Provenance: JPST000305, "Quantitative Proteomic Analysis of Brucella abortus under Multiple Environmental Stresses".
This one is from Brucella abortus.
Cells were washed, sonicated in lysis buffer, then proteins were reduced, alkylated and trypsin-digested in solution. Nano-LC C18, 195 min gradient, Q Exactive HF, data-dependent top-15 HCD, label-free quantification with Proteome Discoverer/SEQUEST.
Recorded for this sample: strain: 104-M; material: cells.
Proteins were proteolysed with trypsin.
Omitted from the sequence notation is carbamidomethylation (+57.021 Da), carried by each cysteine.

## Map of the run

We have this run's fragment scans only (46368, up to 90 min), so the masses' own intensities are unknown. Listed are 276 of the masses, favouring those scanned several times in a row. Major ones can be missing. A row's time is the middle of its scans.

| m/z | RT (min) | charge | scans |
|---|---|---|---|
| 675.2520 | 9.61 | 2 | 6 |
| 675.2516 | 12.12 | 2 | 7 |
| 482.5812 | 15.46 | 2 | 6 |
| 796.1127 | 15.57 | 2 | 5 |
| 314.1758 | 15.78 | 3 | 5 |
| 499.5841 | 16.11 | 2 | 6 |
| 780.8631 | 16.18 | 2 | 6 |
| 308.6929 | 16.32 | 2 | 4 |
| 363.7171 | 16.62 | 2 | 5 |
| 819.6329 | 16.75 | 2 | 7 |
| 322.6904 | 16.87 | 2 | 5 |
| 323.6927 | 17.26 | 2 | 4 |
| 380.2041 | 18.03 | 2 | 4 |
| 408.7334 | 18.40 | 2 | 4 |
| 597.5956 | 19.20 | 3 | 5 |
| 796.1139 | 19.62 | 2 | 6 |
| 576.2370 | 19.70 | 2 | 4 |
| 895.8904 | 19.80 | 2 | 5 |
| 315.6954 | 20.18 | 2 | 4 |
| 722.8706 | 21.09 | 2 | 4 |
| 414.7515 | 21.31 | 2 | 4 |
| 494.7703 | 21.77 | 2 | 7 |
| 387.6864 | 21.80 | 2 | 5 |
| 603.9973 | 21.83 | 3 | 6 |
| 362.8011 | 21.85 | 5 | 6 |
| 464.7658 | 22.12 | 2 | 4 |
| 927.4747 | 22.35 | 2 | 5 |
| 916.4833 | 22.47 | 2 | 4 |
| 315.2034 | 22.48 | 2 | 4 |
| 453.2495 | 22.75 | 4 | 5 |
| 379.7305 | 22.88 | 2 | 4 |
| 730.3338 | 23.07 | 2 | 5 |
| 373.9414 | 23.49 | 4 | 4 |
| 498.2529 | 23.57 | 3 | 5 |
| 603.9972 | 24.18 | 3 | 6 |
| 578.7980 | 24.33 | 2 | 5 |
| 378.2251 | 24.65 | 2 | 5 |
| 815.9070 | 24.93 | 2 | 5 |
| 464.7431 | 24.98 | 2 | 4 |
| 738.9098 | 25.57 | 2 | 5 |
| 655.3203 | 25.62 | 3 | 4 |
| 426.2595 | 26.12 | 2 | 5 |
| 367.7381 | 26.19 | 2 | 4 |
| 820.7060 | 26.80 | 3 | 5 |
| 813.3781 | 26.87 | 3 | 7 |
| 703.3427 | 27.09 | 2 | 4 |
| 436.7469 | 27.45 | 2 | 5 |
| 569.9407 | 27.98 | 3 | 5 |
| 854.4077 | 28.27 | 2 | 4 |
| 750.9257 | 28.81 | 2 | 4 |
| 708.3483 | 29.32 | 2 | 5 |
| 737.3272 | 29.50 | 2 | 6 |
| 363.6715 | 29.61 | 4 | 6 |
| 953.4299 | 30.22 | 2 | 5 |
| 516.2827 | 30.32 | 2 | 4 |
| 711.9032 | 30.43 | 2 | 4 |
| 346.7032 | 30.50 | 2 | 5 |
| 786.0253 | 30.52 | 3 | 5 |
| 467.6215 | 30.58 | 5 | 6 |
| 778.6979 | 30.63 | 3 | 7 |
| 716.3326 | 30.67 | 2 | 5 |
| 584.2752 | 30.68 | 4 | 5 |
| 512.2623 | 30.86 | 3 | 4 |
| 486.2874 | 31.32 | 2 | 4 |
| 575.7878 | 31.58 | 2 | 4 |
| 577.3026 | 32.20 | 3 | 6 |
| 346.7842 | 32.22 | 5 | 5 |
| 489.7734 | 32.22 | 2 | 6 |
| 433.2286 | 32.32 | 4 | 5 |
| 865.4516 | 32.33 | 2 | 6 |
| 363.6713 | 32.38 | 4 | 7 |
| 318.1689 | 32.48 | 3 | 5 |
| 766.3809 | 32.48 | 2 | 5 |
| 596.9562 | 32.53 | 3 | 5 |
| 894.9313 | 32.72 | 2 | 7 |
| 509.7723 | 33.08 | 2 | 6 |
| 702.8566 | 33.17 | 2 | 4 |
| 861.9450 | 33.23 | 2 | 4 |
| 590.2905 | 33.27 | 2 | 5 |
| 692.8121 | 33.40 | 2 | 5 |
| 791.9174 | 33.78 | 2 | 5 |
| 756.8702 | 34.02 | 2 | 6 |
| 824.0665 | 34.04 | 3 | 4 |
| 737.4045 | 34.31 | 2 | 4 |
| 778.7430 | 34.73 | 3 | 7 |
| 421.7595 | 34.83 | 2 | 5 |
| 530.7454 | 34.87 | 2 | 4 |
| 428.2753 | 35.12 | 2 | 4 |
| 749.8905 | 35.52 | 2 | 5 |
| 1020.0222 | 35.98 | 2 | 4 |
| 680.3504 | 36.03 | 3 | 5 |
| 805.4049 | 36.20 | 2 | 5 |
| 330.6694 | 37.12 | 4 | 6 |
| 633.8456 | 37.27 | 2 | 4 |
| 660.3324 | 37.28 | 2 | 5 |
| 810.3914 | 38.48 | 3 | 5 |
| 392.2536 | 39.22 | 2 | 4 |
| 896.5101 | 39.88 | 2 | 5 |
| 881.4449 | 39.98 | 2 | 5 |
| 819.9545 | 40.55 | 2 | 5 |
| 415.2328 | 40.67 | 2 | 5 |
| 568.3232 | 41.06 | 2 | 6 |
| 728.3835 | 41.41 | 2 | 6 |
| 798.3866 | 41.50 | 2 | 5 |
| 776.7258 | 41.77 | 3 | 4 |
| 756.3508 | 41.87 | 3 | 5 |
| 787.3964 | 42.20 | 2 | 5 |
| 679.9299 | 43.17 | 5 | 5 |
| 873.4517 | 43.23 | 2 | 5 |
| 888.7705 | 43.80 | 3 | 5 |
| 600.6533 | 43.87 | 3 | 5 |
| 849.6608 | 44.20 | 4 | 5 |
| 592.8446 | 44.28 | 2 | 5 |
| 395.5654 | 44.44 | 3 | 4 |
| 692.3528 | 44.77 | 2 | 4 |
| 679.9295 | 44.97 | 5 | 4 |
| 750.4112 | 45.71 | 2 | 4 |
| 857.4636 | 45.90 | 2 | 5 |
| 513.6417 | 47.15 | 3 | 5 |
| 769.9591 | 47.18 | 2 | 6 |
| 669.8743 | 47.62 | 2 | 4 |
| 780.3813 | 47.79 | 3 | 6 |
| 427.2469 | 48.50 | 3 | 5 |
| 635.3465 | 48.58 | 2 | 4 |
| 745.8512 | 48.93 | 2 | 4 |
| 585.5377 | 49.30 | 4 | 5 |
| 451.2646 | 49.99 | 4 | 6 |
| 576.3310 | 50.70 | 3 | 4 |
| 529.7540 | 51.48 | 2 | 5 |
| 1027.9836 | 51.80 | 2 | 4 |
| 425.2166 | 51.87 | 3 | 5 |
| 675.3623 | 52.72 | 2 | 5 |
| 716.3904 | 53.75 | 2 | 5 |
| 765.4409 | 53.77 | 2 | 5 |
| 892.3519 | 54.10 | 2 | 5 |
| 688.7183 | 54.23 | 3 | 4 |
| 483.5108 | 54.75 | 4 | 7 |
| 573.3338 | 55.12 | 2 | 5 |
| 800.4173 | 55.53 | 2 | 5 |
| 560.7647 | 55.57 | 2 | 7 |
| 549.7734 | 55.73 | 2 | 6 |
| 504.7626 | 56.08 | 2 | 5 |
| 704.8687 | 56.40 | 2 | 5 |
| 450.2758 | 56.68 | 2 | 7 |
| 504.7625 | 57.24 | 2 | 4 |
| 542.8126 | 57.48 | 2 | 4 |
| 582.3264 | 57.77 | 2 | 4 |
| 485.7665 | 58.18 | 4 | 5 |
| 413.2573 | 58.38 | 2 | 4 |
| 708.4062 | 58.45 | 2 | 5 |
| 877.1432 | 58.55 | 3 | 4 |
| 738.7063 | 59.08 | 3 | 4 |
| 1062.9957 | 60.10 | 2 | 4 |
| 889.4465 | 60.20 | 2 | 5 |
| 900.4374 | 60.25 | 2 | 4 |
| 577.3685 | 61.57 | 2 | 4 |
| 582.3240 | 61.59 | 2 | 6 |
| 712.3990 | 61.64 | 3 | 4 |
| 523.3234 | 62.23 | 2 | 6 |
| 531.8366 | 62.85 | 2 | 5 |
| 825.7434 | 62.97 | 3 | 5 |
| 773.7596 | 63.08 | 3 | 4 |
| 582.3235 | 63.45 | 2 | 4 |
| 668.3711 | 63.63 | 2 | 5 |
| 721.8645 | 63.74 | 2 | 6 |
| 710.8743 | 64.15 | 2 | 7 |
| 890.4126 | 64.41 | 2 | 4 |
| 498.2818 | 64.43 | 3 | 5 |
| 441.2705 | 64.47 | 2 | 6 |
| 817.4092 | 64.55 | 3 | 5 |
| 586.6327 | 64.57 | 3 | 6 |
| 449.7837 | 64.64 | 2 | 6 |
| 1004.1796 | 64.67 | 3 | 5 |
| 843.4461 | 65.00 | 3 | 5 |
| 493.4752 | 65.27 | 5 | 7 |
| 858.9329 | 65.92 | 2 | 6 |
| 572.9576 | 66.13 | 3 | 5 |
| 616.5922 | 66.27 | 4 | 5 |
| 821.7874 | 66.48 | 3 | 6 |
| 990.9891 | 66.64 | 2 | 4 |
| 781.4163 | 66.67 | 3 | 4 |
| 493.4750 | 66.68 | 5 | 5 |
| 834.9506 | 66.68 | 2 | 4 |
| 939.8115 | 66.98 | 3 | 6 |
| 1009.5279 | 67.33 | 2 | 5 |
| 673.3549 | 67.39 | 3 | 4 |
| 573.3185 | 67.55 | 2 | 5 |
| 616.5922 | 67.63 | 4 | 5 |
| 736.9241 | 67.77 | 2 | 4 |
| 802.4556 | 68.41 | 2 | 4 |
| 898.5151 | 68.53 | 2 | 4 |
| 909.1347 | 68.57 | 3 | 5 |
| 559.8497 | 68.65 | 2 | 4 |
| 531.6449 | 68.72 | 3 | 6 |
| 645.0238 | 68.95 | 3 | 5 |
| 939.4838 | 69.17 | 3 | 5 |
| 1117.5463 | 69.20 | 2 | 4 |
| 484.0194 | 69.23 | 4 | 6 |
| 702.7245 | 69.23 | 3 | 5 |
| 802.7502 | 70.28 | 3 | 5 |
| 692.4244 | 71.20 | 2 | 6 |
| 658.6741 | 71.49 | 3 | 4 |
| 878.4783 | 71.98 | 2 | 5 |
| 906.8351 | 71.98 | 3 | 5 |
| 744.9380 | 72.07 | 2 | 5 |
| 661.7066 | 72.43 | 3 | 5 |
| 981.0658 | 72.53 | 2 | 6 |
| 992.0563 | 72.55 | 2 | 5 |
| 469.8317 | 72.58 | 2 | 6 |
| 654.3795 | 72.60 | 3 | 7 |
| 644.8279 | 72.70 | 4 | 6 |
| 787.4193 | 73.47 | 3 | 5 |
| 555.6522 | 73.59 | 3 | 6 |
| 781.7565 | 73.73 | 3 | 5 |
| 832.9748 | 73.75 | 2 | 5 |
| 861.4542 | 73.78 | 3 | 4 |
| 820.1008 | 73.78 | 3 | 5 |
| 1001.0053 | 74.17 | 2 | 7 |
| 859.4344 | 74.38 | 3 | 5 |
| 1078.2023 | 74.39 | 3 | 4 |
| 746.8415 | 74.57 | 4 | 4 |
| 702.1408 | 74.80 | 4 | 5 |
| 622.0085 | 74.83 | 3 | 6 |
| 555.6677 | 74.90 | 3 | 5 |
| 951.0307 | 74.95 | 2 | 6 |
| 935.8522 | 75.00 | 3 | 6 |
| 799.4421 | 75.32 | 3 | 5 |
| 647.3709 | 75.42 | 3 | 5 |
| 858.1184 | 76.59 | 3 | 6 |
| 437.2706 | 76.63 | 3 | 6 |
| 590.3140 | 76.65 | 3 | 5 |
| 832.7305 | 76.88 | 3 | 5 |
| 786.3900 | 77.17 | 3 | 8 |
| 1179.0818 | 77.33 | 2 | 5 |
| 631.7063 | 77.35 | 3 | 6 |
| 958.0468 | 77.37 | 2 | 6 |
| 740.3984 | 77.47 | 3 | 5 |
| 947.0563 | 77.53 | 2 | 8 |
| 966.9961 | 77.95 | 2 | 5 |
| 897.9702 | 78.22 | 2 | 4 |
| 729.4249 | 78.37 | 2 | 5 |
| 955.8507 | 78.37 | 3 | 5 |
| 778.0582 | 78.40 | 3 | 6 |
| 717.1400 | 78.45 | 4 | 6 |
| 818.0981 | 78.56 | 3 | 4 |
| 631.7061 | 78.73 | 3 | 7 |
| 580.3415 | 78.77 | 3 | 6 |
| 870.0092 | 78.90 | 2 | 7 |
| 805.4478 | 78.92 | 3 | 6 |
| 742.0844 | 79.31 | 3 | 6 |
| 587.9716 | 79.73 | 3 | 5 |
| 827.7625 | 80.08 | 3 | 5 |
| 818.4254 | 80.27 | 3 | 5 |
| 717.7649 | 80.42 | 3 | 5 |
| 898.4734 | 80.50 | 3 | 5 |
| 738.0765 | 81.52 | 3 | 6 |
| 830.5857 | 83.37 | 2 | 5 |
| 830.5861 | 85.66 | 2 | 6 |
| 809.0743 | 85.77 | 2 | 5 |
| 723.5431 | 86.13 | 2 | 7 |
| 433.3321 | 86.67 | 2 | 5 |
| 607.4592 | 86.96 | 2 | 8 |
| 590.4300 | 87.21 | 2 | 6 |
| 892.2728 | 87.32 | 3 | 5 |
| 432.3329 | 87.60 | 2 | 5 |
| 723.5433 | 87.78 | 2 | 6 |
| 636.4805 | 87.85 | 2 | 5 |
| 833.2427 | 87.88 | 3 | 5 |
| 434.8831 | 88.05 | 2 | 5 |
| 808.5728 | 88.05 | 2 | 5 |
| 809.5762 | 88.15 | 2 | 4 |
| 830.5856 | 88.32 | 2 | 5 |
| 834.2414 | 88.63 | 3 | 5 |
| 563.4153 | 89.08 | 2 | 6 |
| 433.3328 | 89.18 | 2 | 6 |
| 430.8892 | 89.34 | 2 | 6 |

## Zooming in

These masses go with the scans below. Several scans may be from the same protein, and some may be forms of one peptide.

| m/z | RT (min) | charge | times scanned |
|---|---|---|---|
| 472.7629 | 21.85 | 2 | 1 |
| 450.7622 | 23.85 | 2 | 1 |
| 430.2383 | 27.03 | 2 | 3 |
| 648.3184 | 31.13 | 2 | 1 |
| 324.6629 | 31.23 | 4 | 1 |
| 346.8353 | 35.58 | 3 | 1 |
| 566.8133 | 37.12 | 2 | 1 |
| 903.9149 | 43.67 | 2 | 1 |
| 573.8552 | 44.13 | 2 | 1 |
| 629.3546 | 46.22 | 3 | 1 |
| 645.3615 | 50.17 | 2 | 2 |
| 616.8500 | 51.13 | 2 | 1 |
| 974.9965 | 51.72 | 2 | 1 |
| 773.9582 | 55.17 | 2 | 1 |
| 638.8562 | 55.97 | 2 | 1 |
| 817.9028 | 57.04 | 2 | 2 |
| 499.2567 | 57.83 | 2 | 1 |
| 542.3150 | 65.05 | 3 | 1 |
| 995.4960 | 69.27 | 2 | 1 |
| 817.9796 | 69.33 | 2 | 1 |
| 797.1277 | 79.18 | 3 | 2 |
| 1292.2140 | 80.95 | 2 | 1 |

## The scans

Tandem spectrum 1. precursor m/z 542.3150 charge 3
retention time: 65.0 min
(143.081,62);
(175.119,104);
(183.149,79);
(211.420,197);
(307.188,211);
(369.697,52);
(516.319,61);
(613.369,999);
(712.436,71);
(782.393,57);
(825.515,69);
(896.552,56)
Best hit: AASVGETIALVPLVER, probability 0.90
Protein: 3-deoxy-D-manno-octulosonic acid transferase (kdtA, Q579N0)
Peak assignments:
175.119  y1
516.319  y4
613.369  y5
307.188  y5(2+)
712.436  y6
825.515  y7
896.552  y8
143.081  b2
782.393  b9-H2O

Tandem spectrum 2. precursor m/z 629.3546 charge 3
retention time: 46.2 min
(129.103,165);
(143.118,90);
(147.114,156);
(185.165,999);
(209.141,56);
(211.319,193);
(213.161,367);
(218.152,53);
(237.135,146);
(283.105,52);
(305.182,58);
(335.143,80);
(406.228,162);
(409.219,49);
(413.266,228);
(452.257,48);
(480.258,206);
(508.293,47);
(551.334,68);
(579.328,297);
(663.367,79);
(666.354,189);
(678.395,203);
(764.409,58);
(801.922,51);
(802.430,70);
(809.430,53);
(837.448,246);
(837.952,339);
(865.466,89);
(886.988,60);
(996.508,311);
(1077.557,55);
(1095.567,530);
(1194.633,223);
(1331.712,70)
Best hit: IVATGIHVVMTTGTVTSAK, probability 0.99
Protein: 3-deoxy-D-manno-octulosonic acid transferase (kdtA, Q579N0)
Peak assignments:
147.114  y1
218.152  y2
305.182  y3
406.228  y4
663.367  y7
764.409  y8
865.466  y9
996.508  y10
1095.567  y11
1194.633  y12
1331.712  y13
666.354  y13(2+)
801.922  y16(2+)
837.448  y17(2+)
886.988  y18(2+)
213.161  b2
129.103  y1-H2O
1077.557  y11-H2O
185.165  a2
209.141  int HV-CO
237.135  int HV
409.219  int TGIH
802.430  y16(2+) isotope
837.952  y17(2+) isotope

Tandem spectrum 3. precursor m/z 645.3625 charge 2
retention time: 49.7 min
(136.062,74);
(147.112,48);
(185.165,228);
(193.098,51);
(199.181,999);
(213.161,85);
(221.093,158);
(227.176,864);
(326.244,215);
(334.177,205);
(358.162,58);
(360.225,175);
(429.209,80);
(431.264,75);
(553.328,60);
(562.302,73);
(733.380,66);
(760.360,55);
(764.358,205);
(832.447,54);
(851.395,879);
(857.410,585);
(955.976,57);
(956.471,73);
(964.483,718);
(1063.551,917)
Best hit: IIVLSSDMAGGVK, probability 0.99
Protein: Replication restart protein PriA (priA, Q57B83)
Peak assignments:
147.112  y1
360.225  y4
431.264  y5
562.302  y6
764.358  y8
851.395  y9
964.483  y10
1063.551  y11
227.176  b2
326.244  b3
199.181  a2
185.165  int IV-CO
213.161  int IV

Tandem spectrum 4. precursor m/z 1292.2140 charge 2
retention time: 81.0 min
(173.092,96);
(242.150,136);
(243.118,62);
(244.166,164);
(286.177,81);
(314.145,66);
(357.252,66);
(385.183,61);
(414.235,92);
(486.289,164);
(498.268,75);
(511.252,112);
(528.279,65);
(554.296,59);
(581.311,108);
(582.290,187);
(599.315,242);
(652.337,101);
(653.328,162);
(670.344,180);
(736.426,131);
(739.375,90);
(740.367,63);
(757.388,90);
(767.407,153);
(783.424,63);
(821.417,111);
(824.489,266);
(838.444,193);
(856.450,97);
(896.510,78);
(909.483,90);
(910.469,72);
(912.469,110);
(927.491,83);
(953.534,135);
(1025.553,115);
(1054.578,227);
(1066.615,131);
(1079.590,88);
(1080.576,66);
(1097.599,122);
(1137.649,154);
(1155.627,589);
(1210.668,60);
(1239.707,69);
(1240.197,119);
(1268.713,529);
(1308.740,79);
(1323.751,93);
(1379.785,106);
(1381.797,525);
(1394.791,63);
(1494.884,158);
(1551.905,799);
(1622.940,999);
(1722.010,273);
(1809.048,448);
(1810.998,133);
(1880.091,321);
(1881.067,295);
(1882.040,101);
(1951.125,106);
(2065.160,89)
Best hit: no confident match

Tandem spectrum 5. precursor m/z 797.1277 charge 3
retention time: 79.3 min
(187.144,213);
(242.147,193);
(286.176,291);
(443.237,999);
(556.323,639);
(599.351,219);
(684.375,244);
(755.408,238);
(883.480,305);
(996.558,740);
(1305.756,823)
Best hit: TLAALEPFIQPLVLQAQLPGNR, probability 0.90
Protein: 3-deoxy-D-manno-octulosonic acid transferase (kdtA, Q579N0)
Peak assignments:
443.237  y4
556.323  y5
684.375  y6
755.408  y7
883.480  y8
996.558  y9
1305.756  y12
286.176  b3
599.351  b6
187.144  a2

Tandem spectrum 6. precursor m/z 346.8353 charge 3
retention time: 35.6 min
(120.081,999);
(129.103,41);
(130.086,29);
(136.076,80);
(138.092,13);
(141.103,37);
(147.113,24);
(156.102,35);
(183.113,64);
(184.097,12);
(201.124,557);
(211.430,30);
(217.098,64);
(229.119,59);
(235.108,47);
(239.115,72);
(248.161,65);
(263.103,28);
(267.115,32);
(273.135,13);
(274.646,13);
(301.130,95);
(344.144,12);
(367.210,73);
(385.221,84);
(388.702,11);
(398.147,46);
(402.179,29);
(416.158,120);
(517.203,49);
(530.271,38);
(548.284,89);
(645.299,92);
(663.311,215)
Best hit: FDLDYHTK, probability 0.99
Protein: Adenylosuccinate lyase (purB, Q57DQ7)
Peak assignments:
147.113  y1
248.161  y2
385.221  y3
548.284  y4
274.646  y4(2+)
663.311  y5
388.702  y6(2+)
263.103  b2
129.103  y1-H2O
130.086  y1-NH3
367.210  y3-H2O
530.271  y4-H2O
645.299  y5-H2O
235.108  a2
201.124  int DL-CO
229.119  int DL
239.115  int HT
273.135  int YH-CO
301.130  int YH
344.144  int DLD
402.179  int YHT
416.158  int DYH
517.203  int DYHT
120.081  F immonium
136.076  Y immonium

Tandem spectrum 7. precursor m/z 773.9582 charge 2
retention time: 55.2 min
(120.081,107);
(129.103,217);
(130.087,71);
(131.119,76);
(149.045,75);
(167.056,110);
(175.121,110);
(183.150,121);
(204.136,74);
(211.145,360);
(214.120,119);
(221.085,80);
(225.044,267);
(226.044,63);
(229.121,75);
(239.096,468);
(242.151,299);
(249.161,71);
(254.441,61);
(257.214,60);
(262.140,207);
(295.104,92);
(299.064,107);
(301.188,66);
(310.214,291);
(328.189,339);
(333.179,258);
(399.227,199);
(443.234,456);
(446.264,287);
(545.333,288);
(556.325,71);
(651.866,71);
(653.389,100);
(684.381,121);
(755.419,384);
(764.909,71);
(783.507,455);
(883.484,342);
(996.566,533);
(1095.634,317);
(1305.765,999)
Relative to scan 5, the neutral mass is about 842.46 Da lighter. Shared peaks include scan 5's y4, y5, y6, y7, y8, y9 and y12.
Best hit: IQPLVLQAQLPGNR, probability 0.99
Protein: 3-deoxy-D-manno-octulosonic acid transferase (kdtA, Q579N0)
Peak assignments:
175.121  y1
443.234  y4
556.325  y5
684.381  y6
755.419  y7
883.484  y8
996.566  y9
1095.634  y10
1305.765  y12
653.389  y12(2+)
242.151  b2
183.150  int PL-CO
211.145  int PL
310.214  int PLV

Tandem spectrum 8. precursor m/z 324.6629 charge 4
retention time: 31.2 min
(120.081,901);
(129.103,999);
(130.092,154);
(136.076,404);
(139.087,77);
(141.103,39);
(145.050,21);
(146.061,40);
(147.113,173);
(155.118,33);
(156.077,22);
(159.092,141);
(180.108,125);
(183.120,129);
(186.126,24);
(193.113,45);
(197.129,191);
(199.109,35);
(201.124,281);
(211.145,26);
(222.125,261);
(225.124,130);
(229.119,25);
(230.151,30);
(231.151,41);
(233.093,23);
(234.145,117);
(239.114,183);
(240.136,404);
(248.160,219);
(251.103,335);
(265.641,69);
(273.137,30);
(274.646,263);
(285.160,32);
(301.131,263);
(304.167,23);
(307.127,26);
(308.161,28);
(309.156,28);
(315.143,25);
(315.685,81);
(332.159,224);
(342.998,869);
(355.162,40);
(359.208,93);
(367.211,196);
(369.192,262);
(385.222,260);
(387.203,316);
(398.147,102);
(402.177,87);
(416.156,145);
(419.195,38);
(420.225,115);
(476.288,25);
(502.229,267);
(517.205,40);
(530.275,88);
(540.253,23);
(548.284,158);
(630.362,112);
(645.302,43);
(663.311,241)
Against scan 6, this peptide measures about 257.14 Da heavier. Recurring here: scan 6's y1, y2, y3, y4, y4(2+) and y5.
Best hit: EKFDLDYHTK, probability 0.99
Protein: Adenylosuccinate lyase (purB, Q57DQ7)
Peak assignments:
147.113  y1
248.160  y2
385.222  y3
193.113  y3(2+)
548.284  y4
274.646  y4(2+)
663.311  y5
332.159  y5(2+)
129.103  y1-H2O
367.211  y3-H2O
530.275  y4-H2O
265.641  y4-H2O(2+)
645.302  y5-H2O
240.136  b2-H2O
387.203  b3-H2O
502.229  b4-H2O
308.161  b5-H2O(2+)
230.151  a2
201.124  int DL-CO
229.119  int DL
239.114  int HT
273.137  int YH-CO
301.131  int YH
402.177  int YHT
416.156  int DYH
517.205  int DYHT
120.081  F immonium
136.076  Y immonium

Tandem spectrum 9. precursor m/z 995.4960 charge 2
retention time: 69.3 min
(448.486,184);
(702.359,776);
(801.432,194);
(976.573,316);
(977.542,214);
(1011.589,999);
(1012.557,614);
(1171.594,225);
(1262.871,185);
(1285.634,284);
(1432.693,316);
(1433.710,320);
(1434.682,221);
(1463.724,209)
Best hit: EISEVFNCPLVGPEMLR, probability 0.90
Protein: Replication restart protein PriA (priA, Q57B83)
Peak assignments:
702.359  y6
801.432  y7
1171.594  y10
1285.634  y11
1432.693  y12

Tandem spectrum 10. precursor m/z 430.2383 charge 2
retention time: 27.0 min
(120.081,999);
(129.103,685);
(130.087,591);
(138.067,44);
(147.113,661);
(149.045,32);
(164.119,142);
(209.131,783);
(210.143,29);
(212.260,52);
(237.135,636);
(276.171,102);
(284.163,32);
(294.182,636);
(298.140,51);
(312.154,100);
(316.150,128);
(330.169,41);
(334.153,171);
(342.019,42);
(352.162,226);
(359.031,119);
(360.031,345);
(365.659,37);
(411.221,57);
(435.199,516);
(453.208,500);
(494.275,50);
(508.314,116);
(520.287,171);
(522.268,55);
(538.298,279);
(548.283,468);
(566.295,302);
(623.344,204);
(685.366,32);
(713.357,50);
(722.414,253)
Best hit: HVDTIFK, probability 0.99
Protein: Adenylosuccinate lyase (purB, Q57DQ7)
Peak assignments:
147.113  y1
294.182  y2
508.314  y4
623.344  y5
722.414  y6
237.135  b2
352.162  b3
453.208  b4
566.295  b5
713.357  b6
129.103  y1-H2O
130.087  y1-NH3
276.171  y2-H2O
334.153  b3-H2O
435.199  b4-H2O
548.283  b5-H2O
538.298  a5
685.366  a6
298.140  int VDT-H2O
312.154  int DTI-H2O
316.150  int VDT
330.169  int DTI
120.081  F immonium

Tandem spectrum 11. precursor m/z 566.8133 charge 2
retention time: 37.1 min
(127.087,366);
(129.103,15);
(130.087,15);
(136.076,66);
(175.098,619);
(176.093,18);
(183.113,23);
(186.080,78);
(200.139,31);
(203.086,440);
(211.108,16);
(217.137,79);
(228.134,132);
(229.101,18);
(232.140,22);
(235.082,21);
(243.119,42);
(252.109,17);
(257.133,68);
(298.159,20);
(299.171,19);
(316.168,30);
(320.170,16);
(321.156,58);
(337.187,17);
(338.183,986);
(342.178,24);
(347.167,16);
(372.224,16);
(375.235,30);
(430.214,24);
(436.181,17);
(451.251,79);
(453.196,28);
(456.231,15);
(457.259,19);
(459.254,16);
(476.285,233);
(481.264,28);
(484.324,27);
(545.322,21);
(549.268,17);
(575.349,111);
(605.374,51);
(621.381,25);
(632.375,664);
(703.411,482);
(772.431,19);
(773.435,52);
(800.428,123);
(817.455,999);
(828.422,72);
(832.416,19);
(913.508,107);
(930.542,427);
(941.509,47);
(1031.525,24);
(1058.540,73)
Best hit: AMINAGVTTVR, probability 0.99
Protein: 3-deoxy-D-manno-octulosonic acid transferase (kdtA, Q579N0)
Peak assignments:
375.235  y3
476.285  y4
575.349  y5
632.375  y6
703.411  y7
817.455  y8
930.542  y9
203.086  b2
316.168  b3
430.214  b4
459.254  y4-NH3
800.428  y8-NH3
913.508  y9-NH3
457.259  y9-NH3(2+)
298.159  b3-H2O
200.139  int IN-CO
228.134  int IN
299.171  int INA
342.178  int NAGV

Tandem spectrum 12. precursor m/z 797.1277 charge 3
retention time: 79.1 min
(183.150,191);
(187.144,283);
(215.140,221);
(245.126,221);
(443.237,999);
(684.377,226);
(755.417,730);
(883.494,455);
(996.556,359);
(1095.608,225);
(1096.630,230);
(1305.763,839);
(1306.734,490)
Same precursor as scan 5 and at about the same time. Shared peaks include that scan's y4, y6, y7, y9 and y12.
Best hit: TLAALEPFIQPLVLQAQLPGNR, probability 0.90
Protein: 3-deoxy-D-manno-octulosonic acid transferase (kdtA, Q579N0)
Peak assignments:
443.237  y4
684.377  y6
755.417  y7
996.556  y9
1095.608  y10
1305.763  y12
215.140  b2
187.144  a2

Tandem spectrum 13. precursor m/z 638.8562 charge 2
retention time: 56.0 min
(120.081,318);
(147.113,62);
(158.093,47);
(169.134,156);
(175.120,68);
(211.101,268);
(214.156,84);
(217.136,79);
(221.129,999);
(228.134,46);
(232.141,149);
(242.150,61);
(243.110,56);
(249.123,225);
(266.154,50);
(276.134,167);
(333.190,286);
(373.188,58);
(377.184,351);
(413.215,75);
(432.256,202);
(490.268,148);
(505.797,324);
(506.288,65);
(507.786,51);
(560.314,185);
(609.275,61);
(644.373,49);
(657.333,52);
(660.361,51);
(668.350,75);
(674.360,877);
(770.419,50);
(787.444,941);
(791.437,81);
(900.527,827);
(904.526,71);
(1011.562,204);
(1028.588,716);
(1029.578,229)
Best hit: TFQLLNQVTGR, probability 0.99
Protein: Replication restart protein PriA (priA, Q57B83)
Peak assignments:
175.120  y1
232.141  y2
333.190  y3
432.256  y4
560.314  y5
674.360  y6
787.444  y7
900.527  y8
1028.588  y9
249.123  b2
377.184  b3
490.268  b4
158.093  y1-NH3
657.333  y6-NH3
770.419  y7-NH3
1011.562  y9-NH3
505.797  y9-H2O(2+)
506.288  y9-NH3(2+)
221.129  a2
214.156  int QL-CO
228.134  int LN
242.150  int QL
243.110  int NQ
276.134  int FQ
120.081  F immonium

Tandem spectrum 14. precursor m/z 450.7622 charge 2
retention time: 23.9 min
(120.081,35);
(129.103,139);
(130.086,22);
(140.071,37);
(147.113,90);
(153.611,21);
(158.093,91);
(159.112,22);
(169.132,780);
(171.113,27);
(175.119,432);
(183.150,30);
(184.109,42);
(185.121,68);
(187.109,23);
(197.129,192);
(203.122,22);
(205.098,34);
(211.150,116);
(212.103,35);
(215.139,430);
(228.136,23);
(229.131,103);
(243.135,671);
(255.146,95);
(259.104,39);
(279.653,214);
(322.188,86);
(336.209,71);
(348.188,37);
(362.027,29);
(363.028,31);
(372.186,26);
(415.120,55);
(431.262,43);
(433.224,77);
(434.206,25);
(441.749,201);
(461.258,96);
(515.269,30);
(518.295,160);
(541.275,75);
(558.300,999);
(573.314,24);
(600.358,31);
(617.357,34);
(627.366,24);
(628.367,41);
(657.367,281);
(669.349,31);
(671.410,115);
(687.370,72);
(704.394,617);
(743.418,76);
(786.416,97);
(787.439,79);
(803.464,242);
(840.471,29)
Best hit: PVSVSGNLK, probability 0.99
Protein: 3-deoxy-D-manno-octulosonic acid transferase (kdtA, Q579N0)
Peak assignments:
147.113  y1
431.262  y4
518.295  y5
617.357  y6
704.394  y7
803.464  y8
197.129  b2
129.103  y1-H2O
130.086  y1-NH3
687.370  y7-NH3
169.132  a2
259.104  int SGN
372.186  int SGNL

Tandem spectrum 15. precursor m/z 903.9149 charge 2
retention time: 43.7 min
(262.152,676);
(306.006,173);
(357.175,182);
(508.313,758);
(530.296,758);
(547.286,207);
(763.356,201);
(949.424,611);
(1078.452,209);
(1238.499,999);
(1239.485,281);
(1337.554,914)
Best hit: EVAGIVCEGETDAVDSR, probability 0.99
Protein: Replication restart protein PriA (priA, Q57B83)
Peak assignments:
262.152  y2
547.286  y5
763.356  y7
949.424  y9
1078.452  y10
1238.499  y11
1337.554  y12
357.175  b4

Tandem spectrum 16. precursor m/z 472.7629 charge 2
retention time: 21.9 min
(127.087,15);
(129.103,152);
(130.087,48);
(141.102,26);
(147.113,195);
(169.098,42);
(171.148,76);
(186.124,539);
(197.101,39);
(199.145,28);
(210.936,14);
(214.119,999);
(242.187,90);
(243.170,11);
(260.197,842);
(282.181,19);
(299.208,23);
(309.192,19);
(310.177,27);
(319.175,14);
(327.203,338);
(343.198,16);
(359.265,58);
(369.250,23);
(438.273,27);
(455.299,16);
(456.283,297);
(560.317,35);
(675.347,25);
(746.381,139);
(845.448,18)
Best hit: VVADQLGSR, probability 0.90
Protein: 3-deoxy-D-manno-octulosonic acid transferase (kdtA, Q579N0)
Peak assignments:
319.175  y3
560.317  y5
675.347  y6
746.381  y7
845.448  y8
199.145  b2
171.148  a2
242.187  a3

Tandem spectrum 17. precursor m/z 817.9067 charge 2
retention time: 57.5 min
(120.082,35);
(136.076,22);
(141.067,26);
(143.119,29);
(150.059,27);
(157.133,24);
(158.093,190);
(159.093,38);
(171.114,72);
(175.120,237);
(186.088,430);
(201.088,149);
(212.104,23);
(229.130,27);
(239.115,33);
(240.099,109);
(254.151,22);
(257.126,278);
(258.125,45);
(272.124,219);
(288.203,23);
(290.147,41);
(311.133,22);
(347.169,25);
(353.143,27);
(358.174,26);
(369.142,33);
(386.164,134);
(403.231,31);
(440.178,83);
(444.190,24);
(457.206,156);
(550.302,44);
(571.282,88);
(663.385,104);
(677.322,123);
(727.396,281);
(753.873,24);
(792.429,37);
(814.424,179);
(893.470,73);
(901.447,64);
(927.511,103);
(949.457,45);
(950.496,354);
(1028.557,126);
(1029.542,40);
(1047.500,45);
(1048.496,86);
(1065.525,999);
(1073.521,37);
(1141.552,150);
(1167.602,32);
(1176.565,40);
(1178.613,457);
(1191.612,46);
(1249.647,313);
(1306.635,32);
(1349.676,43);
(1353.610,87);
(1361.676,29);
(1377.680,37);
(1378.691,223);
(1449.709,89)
Best hit: WAADYTLSPPGMVAR, probability 0.99
Protein: Replication restart protein PriA (priA, Q57B83)
Peak assignments:
175.120  y1
727.396  y7
814.424  y8
927.511  y9
1028.557  y10
1191.612  y11
1306.635  y12
1377.680  y13
258.125  b2
444.190  b4
158.093  y1-NH3
229.130  y2-NH3
1141.552  b11-H2O
136.076  Y immonium
159.093  W immonium

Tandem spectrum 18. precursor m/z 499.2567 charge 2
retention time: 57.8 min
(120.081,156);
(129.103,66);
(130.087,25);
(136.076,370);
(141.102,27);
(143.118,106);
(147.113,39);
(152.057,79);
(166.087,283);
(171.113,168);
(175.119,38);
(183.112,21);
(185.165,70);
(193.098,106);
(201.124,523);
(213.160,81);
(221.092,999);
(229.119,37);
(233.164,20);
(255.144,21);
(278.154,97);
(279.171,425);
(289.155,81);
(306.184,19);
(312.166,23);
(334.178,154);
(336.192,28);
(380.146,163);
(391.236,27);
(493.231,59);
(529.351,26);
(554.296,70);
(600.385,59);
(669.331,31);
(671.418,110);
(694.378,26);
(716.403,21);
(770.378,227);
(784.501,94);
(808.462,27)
Best hit: unassigned

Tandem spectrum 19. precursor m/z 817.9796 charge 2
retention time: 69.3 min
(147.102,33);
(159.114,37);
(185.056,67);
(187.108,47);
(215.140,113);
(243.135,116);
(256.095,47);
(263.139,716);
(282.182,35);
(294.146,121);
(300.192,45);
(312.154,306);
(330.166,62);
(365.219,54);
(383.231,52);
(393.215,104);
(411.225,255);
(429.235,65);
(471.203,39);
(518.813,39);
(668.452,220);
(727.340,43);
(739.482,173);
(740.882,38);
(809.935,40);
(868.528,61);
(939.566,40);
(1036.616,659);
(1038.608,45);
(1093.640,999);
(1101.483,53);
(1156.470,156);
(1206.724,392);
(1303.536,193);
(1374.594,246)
Best hit: EISVLGPAEAPLALVR, probability 0.99
Protein: Replication restart protein PriA (priA, Q57B83)
Peak assignments:
668.452  y6
739.482  y7
868.528  y8
939.566  y9
1036.616  y10
518.813  y10(2+)
1093.640  y11
1206.724  y12
243.135  b2
330.166  b3
429.235  b4
312.154  b3-H2O
411.225  b4-H2O
215.140  a2
159.114  int SV-CO
187.108  int SV
282.182  int APL
300.192  int ISV

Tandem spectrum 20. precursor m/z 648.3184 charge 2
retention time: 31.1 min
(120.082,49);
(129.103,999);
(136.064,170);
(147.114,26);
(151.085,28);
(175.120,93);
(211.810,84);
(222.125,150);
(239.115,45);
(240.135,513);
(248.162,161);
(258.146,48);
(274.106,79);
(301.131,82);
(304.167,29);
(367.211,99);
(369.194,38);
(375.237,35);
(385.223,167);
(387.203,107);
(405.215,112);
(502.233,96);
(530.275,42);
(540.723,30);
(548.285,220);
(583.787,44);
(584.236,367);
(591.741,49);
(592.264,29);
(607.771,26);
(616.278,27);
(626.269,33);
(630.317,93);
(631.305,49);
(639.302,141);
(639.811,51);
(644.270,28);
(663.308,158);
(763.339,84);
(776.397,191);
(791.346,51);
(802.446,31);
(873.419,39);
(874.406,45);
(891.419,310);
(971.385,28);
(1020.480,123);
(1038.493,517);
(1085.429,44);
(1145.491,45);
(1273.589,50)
Same neutral mass as scan 8, in a different charge state and at about the same time. Recurring here: scan 8's y1, y2, y3, y4 and y5.
Best hit: EKFDLDYHTK, probability 0.99
Protein: Adenylosuccinate lyase (purB, Q57DQ7)
Peak assignments:
147.114  y1
248.162  y2
385.223  y3
548.285  y4
663.308  y5
776.397  y6
891.419  y7
1038.493  y8
258.146  b2
405.215  b3
129.103  y1-H2O
367.211  y3-H2O
530.275  y4-H2O
873.419  y7-H2O
874.406  y7-NH3
1020.480  y8-H2O
240.135  b2-H2O
387.203  b3-H2O
502.233  b4-H2O
639.811  p-NH3(2+)
239.115  int HT
301.131  int YH
120.082  F immonium

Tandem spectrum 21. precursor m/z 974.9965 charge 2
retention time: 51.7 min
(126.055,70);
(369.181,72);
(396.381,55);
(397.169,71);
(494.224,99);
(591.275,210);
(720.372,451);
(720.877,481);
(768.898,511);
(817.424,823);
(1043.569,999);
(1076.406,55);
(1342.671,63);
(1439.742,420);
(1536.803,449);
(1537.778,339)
Best hit: VDTPPPPSDPQALSLMQR, probability 0.90
Protein: 3-deoxy-D-manno-octulosonic acid transferase (kdtA, Q579N0)
Peak assignments:
1043.569  y9
1342.671  y12
1439.742  y13
720.372  y13(2+)
768.898  y14(2+)
817.424  y15(2+)
494.224  int PPPSD
591.275  int PPPPSD
720.877  y13(2+) isotope

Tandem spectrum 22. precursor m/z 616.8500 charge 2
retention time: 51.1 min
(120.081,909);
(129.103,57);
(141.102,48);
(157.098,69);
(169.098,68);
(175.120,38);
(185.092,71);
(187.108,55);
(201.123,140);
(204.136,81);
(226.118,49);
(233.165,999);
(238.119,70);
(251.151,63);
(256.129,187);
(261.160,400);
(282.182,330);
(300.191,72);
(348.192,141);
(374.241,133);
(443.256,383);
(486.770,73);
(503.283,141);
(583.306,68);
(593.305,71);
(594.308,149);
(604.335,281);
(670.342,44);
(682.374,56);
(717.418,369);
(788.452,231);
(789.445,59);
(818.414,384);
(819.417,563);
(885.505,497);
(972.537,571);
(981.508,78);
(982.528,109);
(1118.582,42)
Best hit: FLSPALTEAVGK, probability 0.99
Protein: Replication restart protein PriA (priA, Q57B83)
Peak assignments:
204.136  y2
374.241  y4
503.283  y5
604.335  y6
717.418  y7
788.452  y8
885.505  y9
443.256  y9(2+)
972.537  y10
486.770  y10(2+)
261.160  b2
348.192  b3
129.103  y1-H2O
187.108  y2-NH3
233.165  a2
141.102  int PA-CO
157.098  int VG
169.098  int PA
185.092  int SP
201.123  int LS
238.119  int SPA-H2O
256.129  int SPA
282.182  int PAL
583.306  int PALTEA
120.081  F immonium

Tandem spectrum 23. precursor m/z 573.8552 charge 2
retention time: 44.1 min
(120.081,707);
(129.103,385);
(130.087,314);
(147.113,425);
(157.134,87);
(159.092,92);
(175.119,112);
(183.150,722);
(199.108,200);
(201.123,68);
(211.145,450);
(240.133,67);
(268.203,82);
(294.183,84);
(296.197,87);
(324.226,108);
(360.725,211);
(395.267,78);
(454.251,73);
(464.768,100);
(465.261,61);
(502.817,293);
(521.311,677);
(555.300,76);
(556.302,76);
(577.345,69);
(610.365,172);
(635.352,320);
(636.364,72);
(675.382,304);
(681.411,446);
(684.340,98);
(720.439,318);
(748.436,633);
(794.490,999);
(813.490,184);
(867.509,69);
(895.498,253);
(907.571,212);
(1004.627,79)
Best hit: AAPILAAIHAAK, probability 0.99
Protein: DUF2478 domain-containing protein (BruAb2_0887, Q577A9)
Peak assignments:
147.113  y1
610.365  y6
681.411  y7
794.490  y8
907.571  y9
1004.627  y10
502.817  y10(2+)
240.133  b3
129.103  y1-H2O
130.087  y1-NH3
201.123  y2-NH3
324.226  int PIL
395.267  int APIL

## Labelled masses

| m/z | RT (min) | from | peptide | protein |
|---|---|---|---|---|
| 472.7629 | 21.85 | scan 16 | VVADQLGSR | kdtA |
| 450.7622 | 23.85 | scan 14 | PVSVSGNLK | kdtA |
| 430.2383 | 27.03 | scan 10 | HVDTIFK | purB |
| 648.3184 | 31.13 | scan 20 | EKFDLDYHTK | purB |
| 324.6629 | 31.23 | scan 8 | EKFDLDYHTK | purB |
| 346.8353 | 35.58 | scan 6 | FDLDYHTK | purB |
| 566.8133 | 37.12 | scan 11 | AMINAGVTTVR | kdtA |
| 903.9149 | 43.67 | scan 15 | EVAGIVCEGETDAVDSR | priA |
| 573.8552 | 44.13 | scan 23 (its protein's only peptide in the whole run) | AAPILAAIHAAK | DUF2478 domain-containing protein (Q577A9) (rests on one peptide) |
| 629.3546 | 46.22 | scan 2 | IVATGIHVVMTTGTVTSAK | kdtA |
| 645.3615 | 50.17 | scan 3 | IIVLSSDMAGGVK | priA |
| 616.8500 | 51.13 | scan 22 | FLSPALTEAVGK | priA |
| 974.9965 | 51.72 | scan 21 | VDTPPPPSDPQALSLMQR | kdtA |
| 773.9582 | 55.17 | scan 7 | IQPLVLQAQLPGNR | kdtA |
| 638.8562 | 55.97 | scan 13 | TFQLLNQVTGR | priA |
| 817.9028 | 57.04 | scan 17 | WAADYTLSPPGMVAR | priA |
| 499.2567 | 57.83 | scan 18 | no label | - |
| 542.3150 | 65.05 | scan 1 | AASVGETIALVPLVER | kdtA |
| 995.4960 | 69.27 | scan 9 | EISEVFNCPLVGPEMLR | priA |
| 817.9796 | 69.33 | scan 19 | EISVLGPAEAPLALVR | priA |
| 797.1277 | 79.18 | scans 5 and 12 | TLAALEPFIQPLVLQAQLPGNR | kdtA |
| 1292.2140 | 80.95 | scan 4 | no label | - |

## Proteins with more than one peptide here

- Scans 1, 2, 5, 7, 11, 12, 14, 16 and 21: 8 peptides of 3-deoxy-D-manno-octulosonic acid transferase (kdtA, Q579N0). These scans cover residues 63-106, 204-230, 396-406 and 415-436 of its 446 residues.
- Scans 3, 9, 13, 15, 17, 19 and 22: 7 peptides of Replication restart protein PriA (priA, Q57B83). These scans cover residues 60-76, 80-96, 100-114, 422-433, 528-540, 595-605 and 686-701 of its 748 residues.
- Scans 6, 8, 10 and 20: 3 peptides of Adenylosuccinate lyase (purB, Q57DQ7). These scans cover residues 413-429 of its 433 residues.